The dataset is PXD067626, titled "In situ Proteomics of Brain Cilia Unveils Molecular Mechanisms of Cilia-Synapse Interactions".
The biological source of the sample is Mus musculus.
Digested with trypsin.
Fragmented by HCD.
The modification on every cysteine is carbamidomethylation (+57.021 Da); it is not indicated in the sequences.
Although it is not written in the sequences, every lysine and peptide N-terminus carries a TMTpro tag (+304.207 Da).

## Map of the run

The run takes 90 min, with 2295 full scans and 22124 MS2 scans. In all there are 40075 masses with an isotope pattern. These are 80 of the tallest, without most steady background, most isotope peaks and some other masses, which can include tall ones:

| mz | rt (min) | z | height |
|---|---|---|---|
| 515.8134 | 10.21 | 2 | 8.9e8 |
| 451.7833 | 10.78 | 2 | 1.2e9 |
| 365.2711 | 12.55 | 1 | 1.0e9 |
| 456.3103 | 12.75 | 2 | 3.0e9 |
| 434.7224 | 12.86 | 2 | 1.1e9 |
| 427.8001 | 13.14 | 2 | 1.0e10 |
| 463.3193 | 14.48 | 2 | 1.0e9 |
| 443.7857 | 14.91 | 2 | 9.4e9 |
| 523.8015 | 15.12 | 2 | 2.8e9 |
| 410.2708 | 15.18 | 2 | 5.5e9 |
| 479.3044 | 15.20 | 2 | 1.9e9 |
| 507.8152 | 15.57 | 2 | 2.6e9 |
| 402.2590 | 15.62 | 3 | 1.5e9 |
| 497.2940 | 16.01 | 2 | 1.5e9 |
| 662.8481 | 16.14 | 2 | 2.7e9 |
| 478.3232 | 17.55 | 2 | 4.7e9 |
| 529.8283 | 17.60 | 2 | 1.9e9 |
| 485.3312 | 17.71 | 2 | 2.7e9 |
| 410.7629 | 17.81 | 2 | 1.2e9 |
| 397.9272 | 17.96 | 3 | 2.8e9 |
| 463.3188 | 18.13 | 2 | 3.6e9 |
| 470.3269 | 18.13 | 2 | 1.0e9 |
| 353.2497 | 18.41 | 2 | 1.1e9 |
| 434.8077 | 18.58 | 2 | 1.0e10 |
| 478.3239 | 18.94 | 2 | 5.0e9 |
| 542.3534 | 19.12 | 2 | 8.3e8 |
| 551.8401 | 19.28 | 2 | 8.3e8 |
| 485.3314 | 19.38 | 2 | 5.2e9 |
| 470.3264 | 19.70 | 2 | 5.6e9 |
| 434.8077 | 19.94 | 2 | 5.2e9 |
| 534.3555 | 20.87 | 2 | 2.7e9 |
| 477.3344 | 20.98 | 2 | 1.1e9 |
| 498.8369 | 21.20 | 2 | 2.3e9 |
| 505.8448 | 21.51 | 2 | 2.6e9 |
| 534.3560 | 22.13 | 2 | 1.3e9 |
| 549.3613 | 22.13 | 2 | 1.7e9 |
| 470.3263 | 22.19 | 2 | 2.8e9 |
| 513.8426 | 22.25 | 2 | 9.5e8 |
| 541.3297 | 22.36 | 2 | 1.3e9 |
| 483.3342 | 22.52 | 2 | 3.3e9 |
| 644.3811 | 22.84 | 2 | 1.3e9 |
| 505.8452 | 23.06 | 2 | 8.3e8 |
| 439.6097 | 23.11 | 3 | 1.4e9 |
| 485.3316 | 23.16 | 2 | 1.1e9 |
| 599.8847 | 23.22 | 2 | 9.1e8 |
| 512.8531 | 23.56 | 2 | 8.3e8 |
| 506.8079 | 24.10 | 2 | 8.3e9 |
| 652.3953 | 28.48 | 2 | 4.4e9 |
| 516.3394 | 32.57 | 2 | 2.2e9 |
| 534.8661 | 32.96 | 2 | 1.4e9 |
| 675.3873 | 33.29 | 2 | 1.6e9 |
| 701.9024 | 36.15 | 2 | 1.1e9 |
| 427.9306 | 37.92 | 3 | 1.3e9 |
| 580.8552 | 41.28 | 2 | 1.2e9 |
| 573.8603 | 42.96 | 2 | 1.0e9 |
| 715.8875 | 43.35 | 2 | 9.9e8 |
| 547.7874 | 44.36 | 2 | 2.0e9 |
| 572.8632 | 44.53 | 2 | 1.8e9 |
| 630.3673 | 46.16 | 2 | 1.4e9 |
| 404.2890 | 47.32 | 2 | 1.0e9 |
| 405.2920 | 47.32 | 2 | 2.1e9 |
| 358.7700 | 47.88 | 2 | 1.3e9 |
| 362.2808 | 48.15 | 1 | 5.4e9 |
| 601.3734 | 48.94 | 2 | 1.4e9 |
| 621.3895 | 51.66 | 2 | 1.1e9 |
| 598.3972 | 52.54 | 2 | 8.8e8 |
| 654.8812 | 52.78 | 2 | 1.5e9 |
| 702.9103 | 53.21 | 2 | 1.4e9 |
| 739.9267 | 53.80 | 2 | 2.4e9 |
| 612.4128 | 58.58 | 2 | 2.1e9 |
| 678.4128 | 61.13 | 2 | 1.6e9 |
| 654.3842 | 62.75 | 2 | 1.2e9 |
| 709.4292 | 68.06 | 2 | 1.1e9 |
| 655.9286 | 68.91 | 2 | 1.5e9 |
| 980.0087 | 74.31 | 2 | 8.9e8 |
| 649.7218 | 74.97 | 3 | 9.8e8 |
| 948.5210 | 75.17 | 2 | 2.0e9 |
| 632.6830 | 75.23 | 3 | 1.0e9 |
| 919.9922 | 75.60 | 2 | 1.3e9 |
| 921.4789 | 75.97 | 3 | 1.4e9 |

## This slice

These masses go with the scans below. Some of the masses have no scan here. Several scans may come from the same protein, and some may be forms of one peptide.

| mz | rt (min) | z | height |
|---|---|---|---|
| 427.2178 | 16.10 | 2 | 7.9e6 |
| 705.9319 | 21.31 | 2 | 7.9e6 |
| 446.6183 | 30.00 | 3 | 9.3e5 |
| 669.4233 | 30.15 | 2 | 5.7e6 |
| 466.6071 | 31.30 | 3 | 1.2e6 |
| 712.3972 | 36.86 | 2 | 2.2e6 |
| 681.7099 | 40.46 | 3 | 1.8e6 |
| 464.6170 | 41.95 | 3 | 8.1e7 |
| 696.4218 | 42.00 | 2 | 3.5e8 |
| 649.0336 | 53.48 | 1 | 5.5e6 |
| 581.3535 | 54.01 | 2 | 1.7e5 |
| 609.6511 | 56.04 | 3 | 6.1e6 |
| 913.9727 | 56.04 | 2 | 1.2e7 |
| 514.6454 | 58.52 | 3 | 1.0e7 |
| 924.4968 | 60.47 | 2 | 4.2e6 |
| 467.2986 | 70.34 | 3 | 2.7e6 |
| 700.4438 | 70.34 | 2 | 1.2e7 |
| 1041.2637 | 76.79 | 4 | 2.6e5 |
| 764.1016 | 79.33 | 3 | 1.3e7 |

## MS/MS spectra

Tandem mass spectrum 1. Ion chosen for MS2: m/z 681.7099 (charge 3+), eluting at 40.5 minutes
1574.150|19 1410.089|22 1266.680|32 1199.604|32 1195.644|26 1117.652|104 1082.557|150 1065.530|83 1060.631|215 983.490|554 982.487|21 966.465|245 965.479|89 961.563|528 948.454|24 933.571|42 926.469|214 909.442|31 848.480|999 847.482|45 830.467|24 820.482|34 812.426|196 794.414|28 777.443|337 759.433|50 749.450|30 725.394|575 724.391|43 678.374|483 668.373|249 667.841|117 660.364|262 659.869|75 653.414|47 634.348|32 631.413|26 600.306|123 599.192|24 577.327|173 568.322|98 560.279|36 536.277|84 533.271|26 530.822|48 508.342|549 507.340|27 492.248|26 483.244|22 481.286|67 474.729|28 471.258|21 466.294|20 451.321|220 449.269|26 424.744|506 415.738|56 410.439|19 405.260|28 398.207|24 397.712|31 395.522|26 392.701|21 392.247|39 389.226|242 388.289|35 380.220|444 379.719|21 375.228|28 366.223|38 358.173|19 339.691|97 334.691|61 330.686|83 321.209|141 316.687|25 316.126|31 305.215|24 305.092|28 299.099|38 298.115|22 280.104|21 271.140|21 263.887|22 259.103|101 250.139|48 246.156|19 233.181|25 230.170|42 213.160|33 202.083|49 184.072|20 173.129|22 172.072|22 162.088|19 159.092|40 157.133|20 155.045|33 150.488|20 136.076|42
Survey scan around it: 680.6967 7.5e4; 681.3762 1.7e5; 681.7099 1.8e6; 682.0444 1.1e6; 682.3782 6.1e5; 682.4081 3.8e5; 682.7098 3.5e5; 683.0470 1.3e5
Peak labels: int(GN) 172.072; int(NS-H2O) 184.072; int(NS) 202.083; int(LV) 213.160; int(GNS) 259.103; int(VGN) 271.140; int(SGC) 305.092; intact tag 305.215; int(GNSG) 316.126; y3²⁺ 334.691; int(VGNS) 358.173; b1 392.247; y5-H2O²⁺ 397.712; y5-NH3²⁺ 398.207; b2 449.269; y1 451.321; y7-H2O²⁺ 483.244; y7²⁺ 492.248; y2 508.342; y8-NH3²⁺ 533.271; b3 577.327; b4-H2O 660.364; y3 668.373; b4 678.374; y4 725.394; a5 749.450; b5-H2O 759.433; b5 777.443; y5-H2O 794.414; y5 812.426; a6 820.482; b6-H2O 830.467; b6 848.480; y6-NH3 909.442; y6 926.469; a7 933.571; b7 961.563; y7-H2O 965.479; y7-NH3 966.465; y7 983.490; b8 1060.631; y8-NH3 1065.530; y8 1082.557; b9 1117.652; y9 1195.644; y10 1266.680
Top hit: SGQTVALVGNSGCGK
Posterior probability: 0.99
Could also be: none

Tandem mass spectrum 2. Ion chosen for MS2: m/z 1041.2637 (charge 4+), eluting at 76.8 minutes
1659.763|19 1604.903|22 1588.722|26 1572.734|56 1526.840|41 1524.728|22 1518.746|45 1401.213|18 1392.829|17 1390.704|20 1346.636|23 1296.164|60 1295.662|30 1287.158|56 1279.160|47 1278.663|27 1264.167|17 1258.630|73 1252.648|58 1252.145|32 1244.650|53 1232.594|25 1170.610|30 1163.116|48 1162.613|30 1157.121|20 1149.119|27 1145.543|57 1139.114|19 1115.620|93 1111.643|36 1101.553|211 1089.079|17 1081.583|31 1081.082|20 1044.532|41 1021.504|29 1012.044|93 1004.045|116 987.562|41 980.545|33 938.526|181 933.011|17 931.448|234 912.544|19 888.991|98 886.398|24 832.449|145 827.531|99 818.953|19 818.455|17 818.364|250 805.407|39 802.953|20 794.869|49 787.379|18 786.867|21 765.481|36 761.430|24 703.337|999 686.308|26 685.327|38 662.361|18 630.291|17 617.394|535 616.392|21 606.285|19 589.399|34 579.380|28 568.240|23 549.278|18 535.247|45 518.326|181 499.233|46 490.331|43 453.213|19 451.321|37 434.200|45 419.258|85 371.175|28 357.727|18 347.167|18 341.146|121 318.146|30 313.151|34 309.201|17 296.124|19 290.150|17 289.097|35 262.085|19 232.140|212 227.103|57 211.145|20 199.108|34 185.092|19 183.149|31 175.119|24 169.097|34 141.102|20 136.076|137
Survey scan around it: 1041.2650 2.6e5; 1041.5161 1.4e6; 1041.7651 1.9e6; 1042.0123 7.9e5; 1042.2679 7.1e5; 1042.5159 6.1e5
Peak labels: Y immonium 136.076; int(PA-CO) 141.102; int(PA) 169.097; y1 175.119; int(PI-CO) 183.149; int(PS) 185.092; int(PE-CO) 199.108; int(PI) 211.145; int(PE) 227.103; y2 232.140; int(CQ) 289.097; int(QPS) 313.151; int(PGY) 318.146; int(PEN) 341.146; y3 347.167; int(PIC) 371.175; b1 419.258; y4 434.200; a2 490.331; int(PICQ) 499.233; b2 518.326; y5 535.247; int(PSAGVH) 549.278; int(PGYYS) 568.240; a3 589.399; y6 606.285; b3 617.394; y7-H2O 685.327; y7-NH3 686.308; y7 703.337; y15²⁺ 786.867; y8 818.364; b5 827.531; b13²⁺ 832.449; b14²⁺ 888.991; y9 931.448; b15²⁺ 938.526; b6 987.562; b16²⁺ 1012.044; y10 1044.532; b18²⁺ 1089.079; y11 1101.553; b7 1115.620; b19²⁺ 1170.610; y12 1232.594; b20²⁺ 1252.145; b20²⁺ 13C 1252.648; b21-NH3²⁺ 1287.158; b21²⁺ 1295.662; b21²⁺ 13C 1296.164; y13 1346.636; b12 1526.840; y15 1572.734; y16 1659.763
Top hit: NVVPICQPSAGVHIVM[+15.9949]PGYYSPENMGLLDPATSDGR
Posterior probability: 0.98
Could also be: none

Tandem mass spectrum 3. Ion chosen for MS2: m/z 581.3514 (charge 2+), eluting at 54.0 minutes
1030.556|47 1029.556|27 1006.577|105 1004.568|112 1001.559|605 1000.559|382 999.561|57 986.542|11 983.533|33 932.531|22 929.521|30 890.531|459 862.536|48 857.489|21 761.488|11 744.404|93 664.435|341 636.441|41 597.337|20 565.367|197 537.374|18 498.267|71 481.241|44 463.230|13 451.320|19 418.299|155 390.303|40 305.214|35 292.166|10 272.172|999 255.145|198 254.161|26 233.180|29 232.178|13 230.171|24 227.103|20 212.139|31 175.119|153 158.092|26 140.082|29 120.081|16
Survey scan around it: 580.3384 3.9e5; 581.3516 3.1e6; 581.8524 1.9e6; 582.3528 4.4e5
Peak labels: F immonium 120.081; y1-NH3 158.092; y1 175.119; int(PE) 227.103; y2-H2O 254.161; y2-NH3 255.145; y2 272.172; intact tag 305.214; a1 390.303; b1 418.299; y4-NH3 481.241; y4 498.267; a2 537.374; b2 565.367; y5 597.337; a3 636.441; b3 664.435; y6 744.404; b4 761.488; a5 862.536; b5 890.531
Top hit: LFVPEPR
Posterior probability: 0.99
Could also be: none

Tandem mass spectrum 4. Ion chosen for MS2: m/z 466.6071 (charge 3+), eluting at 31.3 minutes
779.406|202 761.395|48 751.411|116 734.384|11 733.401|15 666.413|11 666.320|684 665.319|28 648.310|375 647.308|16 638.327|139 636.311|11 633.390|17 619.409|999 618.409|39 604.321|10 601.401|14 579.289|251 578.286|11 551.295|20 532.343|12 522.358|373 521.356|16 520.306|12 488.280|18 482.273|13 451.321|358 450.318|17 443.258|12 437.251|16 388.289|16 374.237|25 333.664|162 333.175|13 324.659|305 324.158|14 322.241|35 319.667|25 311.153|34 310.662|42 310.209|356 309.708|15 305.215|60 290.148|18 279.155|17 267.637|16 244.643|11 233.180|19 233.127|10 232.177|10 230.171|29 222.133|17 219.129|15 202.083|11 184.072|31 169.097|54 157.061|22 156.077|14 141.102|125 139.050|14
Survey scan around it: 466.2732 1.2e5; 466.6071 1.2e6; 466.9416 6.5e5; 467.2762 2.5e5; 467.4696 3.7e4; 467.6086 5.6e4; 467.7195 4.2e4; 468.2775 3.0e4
Peak labels: int(PA-CO) 141.102; int(PA) 169.097; int(NS-H2O) 184.072; int(NS) 202.083; intact tag 305.215; y3²⁺ 310.209; a1 437.251; y1 451.321; y2 522.358; a2 551.295; b2 579.289; y3-H2O 601.401; y3 619.409; a3 638.327; b3-H2O 648.310; b3 666.320; a4 751.411; b4-H2O 761.395; b4 779.406
Top hit: CNSLPAK
Posterior probability: 0.98
Could also be: none

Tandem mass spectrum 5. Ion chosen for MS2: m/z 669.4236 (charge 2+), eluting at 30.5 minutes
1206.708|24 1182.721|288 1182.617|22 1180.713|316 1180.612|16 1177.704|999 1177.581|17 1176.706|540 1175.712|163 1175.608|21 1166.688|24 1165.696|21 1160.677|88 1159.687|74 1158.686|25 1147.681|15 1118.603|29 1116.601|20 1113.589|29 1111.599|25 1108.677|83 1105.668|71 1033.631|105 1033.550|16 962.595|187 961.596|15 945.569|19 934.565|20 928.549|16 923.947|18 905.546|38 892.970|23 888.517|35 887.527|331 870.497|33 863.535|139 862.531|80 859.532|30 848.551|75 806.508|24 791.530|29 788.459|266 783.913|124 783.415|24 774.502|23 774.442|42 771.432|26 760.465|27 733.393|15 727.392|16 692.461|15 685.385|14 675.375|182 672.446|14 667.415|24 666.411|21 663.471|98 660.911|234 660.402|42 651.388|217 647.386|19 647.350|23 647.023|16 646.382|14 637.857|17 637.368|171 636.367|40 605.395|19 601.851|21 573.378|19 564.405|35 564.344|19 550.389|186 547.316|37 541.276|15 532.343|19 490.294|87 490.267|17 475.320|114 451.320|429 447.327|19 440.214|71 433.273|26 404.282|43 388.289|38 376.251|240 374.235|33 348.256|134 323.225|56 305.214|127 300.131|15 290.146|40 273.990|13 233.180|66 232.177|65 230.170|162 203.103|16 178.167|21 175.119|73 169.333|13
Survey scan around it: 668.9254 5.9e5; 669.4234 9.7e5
Peak labels: int(NGQ) 300.131; intact tag 305.214; a1 348.256; b1 376.251; y1 451.320; b2 490.294; b3 547.316; y2 550.389; prec-NH3²⁺ 660.911; y3 663.471; b4 675.375; a5 760.465; b5-NH3 771.432; y4-NH3 774.502; b5 788.459; y4 791.530; y5 848.551; a6 859.532; b6-NH3 870.497; b6 887.527; y6-NH3 945.569; y6 962.595
Top hit: ANGQLVK
Posterior probability: 0.99
Could also be: none

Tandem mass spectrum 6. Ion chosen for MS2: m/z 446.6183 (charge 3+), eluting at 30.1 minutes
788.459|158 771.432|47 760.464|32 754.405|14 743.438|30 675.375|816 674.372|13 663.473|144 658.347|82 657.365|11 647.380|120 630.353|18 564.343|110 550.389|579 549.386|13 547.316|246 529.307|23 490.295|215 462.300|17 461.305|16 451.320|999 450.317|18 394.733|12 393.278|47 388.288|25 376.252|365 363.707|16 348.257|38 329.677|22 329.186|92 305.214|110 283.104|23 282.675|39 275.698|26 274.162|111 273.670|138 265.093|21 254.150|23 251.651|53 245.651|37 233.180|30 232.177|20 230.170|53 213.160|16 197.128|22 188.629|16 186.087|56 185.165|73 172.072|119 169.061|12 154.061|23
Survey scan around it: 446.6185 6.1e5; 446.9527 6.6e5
Same neutral mass as scan 5, in a different charge state and at about the same time. Recurring here: that scan's b1, b2, b3, b4, b5, y1, y2 and y3.
Peak labels: int(NG) 172.072; int(LV-CO) 185.165; int(GQ) 186.087; int(LV) 213.160; y2²⁺ 275.698; intact tag 305.214; a1 348.257; b1 376.252; y1 451.320; a2 462.300; b2 490.295; b3-H2O 529.307; b3 547.316; y2 550.389; a4 647.380; b4-H2O 657.365; b4-NH3 658.347; y3 663.473; b4 675.375; a5 760.464; b5-NH3 771.432; b5 788.459
Top hit: ANGQLVK
Posterior probability: 0.99
Could also be: none

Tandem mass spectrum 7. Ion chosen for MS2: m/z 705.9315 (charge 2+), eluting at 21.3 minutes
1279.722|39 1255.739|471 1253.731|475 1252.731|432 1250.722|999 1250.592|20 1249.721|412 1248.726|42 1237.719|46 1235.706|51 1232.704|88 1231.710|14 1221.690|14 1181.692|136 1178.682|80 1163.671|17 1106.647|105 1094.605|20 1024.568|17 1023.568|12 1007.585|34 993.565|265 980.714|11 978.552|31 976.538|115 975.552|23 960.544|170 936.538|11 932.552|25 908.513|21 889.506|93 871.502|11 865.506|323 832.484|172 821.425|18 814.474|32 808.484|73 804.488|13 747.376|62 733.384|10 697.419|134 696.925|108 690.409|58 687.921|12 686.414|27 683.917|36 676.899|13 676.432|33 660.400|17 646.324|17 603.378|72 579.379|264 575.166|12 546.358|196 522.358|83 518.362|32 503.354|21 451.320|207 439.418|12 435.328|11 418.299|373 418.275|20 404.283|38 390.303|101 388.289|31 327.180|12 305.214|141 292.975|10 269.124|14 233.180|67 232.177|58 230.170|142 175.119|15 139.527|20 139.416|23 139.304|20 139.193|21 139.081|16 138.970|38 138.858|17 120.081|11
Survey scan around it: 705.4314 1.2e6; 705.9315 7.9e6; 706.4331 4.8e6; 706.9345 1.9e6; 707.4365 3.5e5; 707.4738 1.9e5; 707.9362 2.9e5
Peak labels: intact tag 305.214; a1 390.303; b1 418.299; y1 451.320; a2 518.362; y2 522.358; b2 546.358; y3 579.379; b3 603.378; b4-H2O 686.414; y4-NH3 690.409; prec-H2O²⁺ 696.925; prec-NH3²⁺ 697.419; a5 804.488; y5 808.484; b5-H2O 814.474; b5 832.484; y6 865.506; b6-H2O 871.502; b6 889.506; a7 932.552; b7 960.544; y7-H2O 975.552; y7-NH3 976.538; y7 993.565
Top hit: LQGTQGAK
Posterior probability: 0.95
Could also be: none

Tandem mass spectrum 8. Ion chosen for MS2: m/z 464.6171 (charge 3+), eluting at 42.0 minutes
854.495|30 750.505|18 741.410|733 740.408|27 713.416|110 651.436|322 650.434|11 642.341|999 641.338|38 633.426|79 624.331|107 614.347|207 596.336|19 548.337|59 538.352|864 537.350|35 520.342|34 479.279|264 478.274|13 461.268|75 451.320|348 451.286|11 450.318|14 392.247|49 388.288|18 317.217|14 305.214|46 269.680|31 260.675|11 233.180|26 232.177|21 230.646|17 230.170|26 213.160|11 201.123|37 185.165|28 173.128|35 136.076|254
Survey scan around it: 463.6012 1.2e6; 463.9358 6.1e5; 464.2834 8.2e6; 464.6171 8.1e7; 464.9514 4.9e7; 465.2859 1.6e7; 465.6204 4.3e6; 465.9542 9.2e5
Peak labels: Y immonium 136.076; int(LS-CO) 173.128; int(VL-CO) 185.165; int(LS) 201.123; int(VL) 213.160; y2-H2O²⁺ 260.675; y2²⁺ 269.680; intact tag 305.214; y3-H2O²⁺ 317.217; b1 392.247; a2 451.286; y1 451.320; b2-H2O 461.268; b2 479.279; y2-H2O 520.342; y2 538.352; a3 614.347; b3-H2O 624.331; y3-H2O 633.426; b3 642.341; y3 651.436; a4 713.416; b4 741.410; y4 750.505; b5 854.495
Top hit: SSYVLSK
Posterior probability: 0.99
Could also be: none

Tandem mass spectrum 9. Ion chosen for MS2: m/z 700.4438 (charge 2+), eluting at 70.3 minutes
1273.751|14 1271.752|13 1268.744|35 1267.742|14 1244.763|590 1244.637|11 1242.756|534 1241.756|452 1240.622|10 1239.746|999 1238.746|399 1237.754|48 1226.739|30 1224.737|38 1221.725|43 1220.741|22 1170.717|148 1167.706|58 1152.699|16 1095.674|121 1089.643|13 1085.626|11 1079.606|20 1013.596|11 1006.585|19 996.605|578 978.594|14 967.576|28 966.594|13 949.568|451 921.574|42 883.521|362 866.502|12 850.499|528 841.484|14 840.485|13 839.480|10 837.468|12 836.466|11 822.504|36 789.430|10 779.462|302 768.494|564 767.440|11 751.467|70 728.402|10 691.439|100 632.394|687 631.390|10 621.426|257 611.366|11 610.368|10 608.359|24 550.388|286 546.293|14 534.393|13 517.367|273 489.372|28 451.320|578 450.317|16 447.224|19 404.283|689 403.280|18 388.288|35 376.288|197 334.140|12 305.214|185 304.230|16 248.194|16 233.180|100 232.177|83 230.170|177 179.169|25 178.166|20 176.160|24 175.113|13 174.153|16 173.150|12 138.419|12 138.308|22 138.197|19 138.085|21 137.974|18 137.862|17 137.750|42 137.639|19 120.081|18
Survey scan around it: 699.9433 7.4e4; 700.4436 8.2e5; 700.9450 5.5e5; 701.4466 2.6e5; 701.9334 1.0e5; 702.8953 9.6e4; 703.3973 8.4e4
Peak labels: F immonium 120.081; intact tag 305.214; int(DFA) 334.140; a1 376.288; b1 404.283; int(IDFA) 447.224; y1 451.320; a2 489.372; b2 517.367; y2 550.388; y3 621.426; b3 632.394; prec-H2O²⁺ 691.439; y4-NH3 751.467; y4 768.494; b4 779.462; a5 822.504; b5 850.499; y5-NH3 866.502; y5 883.521; a6 921.574; b6 949.568; y6-H2O 978.594; y6 996.605
Top hit: VIDFAVK
Posterior probability: 0.99
Could also be: none

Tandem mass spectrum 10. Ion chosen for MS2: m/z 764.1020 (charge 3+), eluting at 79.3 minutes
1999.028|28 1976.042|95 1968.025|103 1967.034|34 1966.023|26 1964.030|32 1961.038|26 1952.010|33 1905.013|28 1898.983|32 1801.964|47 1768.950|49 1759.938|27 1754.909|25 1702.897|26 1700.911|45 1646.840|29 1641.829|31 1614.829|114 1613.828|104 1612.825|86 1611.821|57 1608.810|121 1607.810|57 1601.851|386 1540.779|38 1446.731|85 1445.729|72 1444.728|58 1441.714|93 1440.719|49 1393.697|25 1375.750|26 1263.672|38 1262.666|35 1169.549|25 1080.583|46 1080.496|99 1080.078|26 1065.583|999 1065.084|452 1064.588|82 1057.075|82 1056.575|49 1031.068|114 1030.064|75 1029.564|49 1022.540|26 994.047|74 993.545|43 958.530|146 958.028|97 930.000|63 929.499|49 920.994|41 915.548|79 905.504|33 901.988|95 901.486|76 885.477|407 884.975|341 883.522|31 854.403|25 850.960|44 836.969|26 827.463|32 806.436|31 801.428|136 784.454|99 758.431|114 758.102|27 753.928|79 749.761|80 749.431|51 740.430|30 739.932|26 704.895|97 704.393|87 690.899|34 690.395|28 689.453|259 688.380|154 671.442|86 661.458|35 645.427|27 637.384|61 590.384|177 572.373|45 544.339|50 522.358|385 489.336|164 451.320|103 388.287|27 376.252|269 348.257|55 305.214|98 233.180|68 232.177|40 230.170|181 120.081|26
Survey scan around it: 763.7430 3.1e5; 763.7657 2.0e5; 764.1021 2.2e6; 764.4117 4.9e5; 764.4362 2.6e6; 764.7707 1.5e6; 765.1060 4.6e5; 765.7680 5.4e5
Peak labels: F immonium 120.081; intact tag 305.214; a1 348.257; b1 376.252; y1 451.320; b2 489.336; y2 522.358; b3-H2O 572.373; b3 590.384; a4 661.458; b4-H2O 671.442; y9²⁺ 688.380; b4 689.453; prec-H2O³⁺ 758.102; prec-NH3³⁺ 758.431; y11²⁺ 801.428; y4 806.436; y12²⁺ 850.960; y13²⁺ 901.486; y13²⁺ 13C 901.988; y5 905.504; b6 915.548; y14²⁺ 958.028; y14²⁺ 13C 958.530; y8 1262.666; y8 13C 1263.672; y9 1375.750; y11 1601.851; y12 1700.911; b13 1768.950; y13 1801.964
Top hit: ALTVPELTQQVFDAK with a sodium ion in place of a proton (+21.982 Da) (unlocalised)
Posterior probability: 0.90
Could also be: none

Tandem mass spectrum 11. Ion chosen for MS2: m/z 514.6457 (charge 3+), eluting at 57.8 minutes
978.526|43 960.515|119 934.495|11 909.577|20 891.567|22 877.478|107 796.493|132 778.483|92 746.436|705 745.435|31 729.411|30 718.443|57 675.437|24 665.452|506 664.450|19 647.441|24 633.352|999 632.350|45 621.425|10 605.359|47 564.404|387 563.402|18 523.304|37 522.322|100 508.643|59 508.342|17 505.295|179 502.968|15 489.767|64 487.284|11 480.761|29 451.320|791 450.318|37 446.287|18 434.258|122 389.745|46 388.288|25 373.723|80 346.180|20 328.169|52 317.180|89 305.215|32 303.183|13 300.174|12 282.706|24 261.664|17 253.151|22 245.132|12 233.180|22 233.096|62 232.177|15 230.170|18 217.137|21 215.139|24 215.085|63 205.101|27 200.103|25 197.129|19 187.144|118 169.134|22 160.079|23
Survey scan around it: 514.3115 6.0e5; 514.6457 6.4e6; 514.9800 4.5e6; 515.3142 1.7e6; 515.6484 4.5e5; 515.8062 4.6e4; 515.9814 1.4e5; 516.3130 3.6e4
Peak labels: int(TL-CO) 187.144; int(TL-H2O) 197.129; int(AQ) 200.103; int(MT-CO) 205.101; int(MT-H2O) 215.085; int(TL) 215.139; int(LM-CO) 217.137; int(MT) 233.096; int(LM) 245.132; y2²⁺ 282.706; intact tag 305.215; int(LMT-H2O) 328.169; int(LMT) 346.180; y4-H2O²⁺ 389.745; b1 434.258; y5-H2O²⁺ 446.287; y1 451.320; b2-H2O 487.284; b2 505.295; prec-H2O³⁺ 508.643; y2 564.404; a3 605.359; b3 633.352; y3-H2O 647.441; y3 665.452; a4 718.443; b4-NH3 729.411; b4 746.436; y4-H2O 778.483; y4 796.493; b5 877.478; y5-H2O 891.567; y5 909.577; b6-H2O 960.515; b6 978.526
Top hit: EAQLMTLK
Posterior probability: 0.99
Could also be: none

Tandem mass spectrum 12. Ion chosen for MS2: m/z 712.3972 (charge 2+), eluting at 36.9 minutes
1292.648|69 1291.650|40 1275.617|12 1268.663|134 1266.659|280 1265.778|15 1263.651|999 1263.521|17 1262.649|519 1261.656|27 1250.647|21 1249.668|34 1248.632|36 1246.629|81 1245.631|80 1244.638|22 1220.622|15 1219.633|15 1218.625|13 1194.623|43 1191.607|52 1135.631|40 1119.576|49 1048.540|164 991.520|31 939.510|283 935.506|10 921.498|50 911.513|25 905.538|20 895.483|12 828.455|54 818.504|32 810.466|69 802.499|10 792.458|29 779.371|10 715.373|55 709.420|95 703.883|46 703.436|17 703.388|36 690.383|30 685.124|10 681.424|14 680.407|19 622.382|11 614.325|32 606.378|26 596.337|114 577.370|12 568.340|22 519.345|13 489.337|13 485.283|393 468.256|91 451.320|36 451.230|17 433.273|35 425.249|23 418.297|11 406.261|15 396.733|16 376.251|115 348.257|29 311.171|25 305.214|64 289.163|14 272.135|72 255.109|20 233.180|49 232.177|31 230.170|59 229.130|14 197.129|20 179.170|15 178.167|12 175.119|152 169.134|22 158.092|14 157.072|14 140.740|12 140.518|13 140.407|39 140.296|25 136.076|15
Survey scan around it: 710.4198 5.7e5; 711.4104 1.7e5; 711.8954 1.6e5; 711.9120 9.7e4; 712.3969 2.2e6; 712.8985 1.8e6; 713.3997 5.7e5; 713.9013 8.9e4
Peak labels: Y immonium 136.076; y1-NH3 158.092; y1 175.119; y2-NH3 272.135; y2 289.163; intact tag 305.214; int(PVN) 311.171; a1 348.257; b1 376.251; b2 433.273; y4-NH3 468.256; y4 485.283; a3 568.340; b3 596.337; y5 614.325; a4 681.424; prec-H2O²⁺ 703.388; prec-NH3²⁺ 703.883; b4 709.420; y6 715.373; b5-H2O 792.458; b5 810.466; y7 828.455; a6 911.513; b6-H2O 921.498; b6 939.510; y8 991.520; y9 1048.540; b8 1135.631; b9 1249.668
Top hit: AGYLTEPVNR
Posterior probability: 0.99
Could also be: none

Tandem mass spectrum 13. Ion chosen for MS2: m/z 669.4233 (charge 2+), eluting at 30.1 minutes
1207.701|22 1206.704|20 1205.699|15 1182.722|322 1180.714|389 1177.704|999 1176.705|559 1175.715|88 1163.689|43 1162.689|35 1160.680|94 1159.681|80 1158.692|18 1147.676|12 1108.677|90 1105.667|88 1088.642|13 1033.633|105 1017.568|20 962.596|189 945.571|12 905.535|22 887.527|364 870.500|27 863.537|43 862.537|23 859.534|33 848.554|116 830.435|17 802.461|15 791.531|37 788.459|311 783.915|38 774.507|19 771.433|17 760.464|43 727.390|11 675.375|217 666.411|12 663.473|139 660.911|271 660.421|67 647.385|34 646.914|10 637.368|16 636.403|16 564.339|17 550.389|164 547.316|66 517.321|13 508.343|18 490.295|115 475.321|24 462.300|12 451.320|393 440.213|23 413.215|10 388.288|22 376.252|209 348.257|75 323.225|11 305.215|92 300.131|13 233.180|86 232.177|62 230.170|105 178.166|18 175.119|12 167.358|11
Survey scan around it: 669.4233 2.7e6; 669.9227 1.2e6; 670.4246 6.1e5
The same precursor as scan 5 and at about the same time. Shared peaks include scan 5's b5, b6, y1, y2, y3, y4, y5 and y6.
Peak labels: int(NGQ) 300.131; intact tag 305.215; a1 348.257; b1 376.252; int(NGQL) 413.215; y1 451.320; a2 462.300; b2 490.295; b3 547.316; y2 550.389; prec-H2O²⁺ 660.421; prec-NH3²⁺ 660.911; y3 663.473; b4 675.375; a5 760.464; b5-NH3 771.433; y4-NH3 774.507; b5 788.459; y4 791.531; y5 848.554; a6 859.534; b6-NH3 870.500; b6 887.527; y6-NH3 945.571; y6 962.596
Top hit: ANGQLVK
Posterior probability: 0.99
Could also be: none

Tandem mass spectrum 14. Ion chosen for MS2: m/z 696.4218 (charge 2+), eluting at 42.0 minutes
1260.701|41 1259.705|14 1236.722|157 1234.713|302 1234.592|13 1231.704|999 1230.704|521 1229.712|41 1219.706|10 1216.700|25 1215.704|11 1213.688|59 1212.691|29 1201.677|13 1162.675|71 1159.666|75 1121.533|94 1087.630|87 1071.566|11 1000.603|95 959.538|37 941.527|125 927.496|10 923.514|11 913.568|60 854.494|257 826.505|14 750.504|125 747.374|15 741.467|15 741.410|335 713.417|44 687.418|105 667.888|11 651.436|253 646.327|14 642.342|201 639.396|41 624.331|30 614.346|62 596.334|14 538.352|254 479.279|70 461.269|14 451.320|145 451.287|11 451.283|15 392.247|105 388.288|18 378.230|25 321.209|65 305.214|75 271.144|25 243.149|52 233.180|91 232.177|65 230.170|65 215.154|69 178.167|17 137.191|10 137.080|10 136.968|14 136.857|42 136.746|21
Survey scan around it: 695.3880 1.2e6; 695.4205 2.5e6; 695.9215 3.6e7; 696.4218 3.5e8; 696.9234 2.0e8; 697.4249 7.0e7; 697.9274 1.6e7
The same neutral mass as scan 8, in a different charge state and at about the same time. The peaks in common include that scan's b2, b3, b4, b5, y1, y2, y3 and y4.
Peak labels: intact tag 305.214; b1 392.247; a2 451.283; y1 451.320; b2-H2O 461.269; b2 479.279; y2 538.352; a3 614.346; b3-H2O 624.331; b3 642.342; y3 651.436; prec-H2O²⁺ 687.418; a4 713.417; b4 741.410; y4 750.504; a5 826.505; b5 854.494; y5 913.568; b6-H2O 923.514; b6 941.527; y6 1000.603
Top hit: SSYVLSK
Posterior probability: 0.99
Could also be: none

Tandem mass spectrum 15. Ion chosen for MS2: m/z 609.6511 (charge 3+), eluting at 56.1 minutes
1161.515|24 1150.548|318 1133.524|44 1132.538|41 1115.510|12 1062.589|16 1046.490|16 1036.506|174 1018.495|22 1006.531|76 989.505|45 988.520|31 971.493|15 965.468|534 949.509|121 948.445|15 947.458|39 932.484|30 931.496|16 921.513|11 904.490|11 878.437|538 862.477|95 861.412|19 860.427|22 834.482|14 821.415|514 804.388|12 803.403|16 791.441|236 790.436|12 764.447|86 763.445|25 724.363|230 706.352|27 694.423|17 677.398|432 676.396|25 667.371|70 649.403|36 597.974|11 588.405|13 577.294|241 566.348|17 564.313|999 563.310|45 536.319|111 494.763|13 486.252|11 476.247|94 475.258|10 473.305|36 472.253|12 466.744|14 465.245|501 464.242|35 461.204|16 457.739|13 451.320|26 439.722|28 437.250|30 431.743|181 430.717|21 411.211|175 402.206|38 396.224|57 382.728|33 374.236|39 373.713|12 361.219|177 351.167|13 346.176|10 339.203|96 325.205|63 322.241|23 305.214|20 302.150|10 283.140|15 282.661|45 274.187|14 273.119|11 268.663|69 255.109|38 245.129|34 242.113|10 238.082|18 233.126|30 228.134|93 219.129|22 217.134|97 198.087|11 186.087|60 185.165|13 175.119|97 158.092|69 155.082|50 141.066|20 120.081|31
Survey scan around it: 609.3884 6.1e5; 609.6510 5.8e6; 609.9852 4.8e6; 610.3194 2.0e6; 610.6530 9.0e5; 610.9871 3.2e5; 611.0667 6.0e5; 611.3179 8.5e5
Peak labels: F immonium 120.081; int(GP) 155.082; y1-NH3 158.092; y1 175.119; int(NA) 186.087; int(PF-CO) 217.134; int(IN) 228.134; int(SGP) 242.113; int(PF) 245.129; int(NAS-H2O) 255.109; int(NAS) 273.119; y2 274.187; int(GPF) 302.150; intact tag 305.214; int(PFT) 346.176; y3 361.219; y7-H2O²⁺ 402.206; y7²⁺ 411.211; y8-H2O²⁺ 430.717; a1 437.250; y8²⁺ 439.722; int(PFTD) 461.204; b1 465.245; y4 476.247; a2 536.319; b2 564.313; y5 577.294; a3 649.403; b3 677.398; y6-H2O 706.352; y6 724.363; a4 763.445; b4 791.441; y7-H2O 803.403; y7-NH3 804.388; y7 821.415; a5 834.482; y8-H2O 860.427; y8-NH3 861.412; b5 862.477; y8 878.437; a6 921.513; b6-H2O 931.496; b6-NH3 932.484; y9-H2O 947.458; y9-NH3 948.445; b6 949.509; y9 965.468; b7-H2O 988.520; b7-NH3 989.505; b7 1006.531; y10-H2O 1018.495; y10 1036.506; y11-H2O 1132.538; y11-NH3 1133.524; y11 1150.548
Top hit: CVINASGPFTDSVR
Posterior probability: 0.99
Could also be: none

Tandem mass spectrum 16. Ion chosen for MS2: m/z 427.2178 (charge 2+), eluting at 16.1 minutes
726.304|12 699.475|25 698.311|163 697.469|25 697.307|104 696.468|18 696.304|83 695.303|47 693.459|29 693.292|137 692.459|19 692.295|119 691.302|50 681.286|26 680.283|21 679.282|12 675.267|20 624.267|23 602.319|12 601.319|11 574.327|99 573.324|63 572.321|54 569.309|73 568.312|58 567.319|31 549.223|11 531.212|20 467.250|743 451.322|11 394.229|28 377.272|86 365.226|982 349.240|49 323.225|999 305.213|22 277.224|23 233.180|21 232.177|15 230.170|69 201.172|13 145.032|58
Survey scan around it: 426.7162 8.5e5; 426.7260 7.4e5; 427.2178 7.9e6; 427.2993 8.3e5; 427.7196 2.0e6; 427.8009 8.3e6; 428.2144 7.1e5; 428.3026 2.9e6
Peak labels: none made
Top hit: not identified

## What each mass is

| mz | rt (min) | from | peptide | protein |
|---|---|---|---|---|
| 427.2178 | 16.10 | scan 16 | no label | - |
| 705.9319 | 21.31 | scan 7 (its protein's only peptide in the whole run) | LQGTQGAK | Ppp2r5b (rests on one peptide) |
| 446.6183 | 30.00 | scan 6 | ANGQLVK | Gdi1 (or a close relative) |
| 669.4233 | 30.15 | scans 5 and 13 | ANGQLVK | Gdi1 (or a close relative) |
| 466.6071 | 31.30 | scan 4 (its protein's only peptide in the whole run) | CNSLPAK | Vps29 (rests on one peptide) |
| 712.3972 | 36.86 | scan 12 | AGYLTEPVNR | Gpd2 |
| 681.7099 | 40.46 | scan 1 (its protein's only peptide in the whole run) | SGQTVALVGNSGCGK | Abcb4 (or a close relative) (rests on one peptide) |
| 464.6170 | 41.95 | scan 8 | SSYVLSK | Gpd2 |
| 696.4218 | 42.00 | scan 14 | SSYVLSK | Gpd2 |
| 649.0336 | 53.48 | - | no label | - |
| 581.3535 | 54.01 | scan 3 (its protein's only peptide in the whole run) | LFVPEPR | Ralgapb (rests on one peptide) |
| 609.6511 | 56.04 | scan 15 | CVINASGPFTDSVR | Gpd2 |
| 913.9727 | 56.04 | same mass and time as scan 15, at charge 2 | CVINASGPFTDSVR | Gpd2 |
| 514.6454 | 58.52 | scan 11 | EAQLMTLK | Gpd2 |
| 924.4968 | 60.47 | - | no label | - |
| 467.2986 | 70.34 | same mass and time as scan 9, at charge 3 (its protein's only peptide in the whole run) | VIDFAVK | Etfb (rests on one peptide) |
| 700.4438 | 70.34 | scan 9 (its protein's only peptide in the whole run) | VIDFAVK | Etfb (rests on one peptide) |
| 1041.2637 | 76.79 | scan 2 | NVVPICQPSAGVHIVM[+15.9949]PGYYSPENMGLLDPATSDGR | Gpd2 |
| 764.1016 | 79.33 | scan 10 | ALTVPELTQQVFDAK with a sodium ion in place of a proton (+21.982 Da) (unlocalised) | Tubb5 |

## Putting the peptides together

- Scans 2, 8, 11, 12, 14 and 15: 5 peptides of Glycerol-3-phosphate dehydrogenase, mitochondrial (Gpd2, Q64521). These scans cover residues 43-52, 58-65, 191-197, 285-298 and 304-339 of its 727 residues.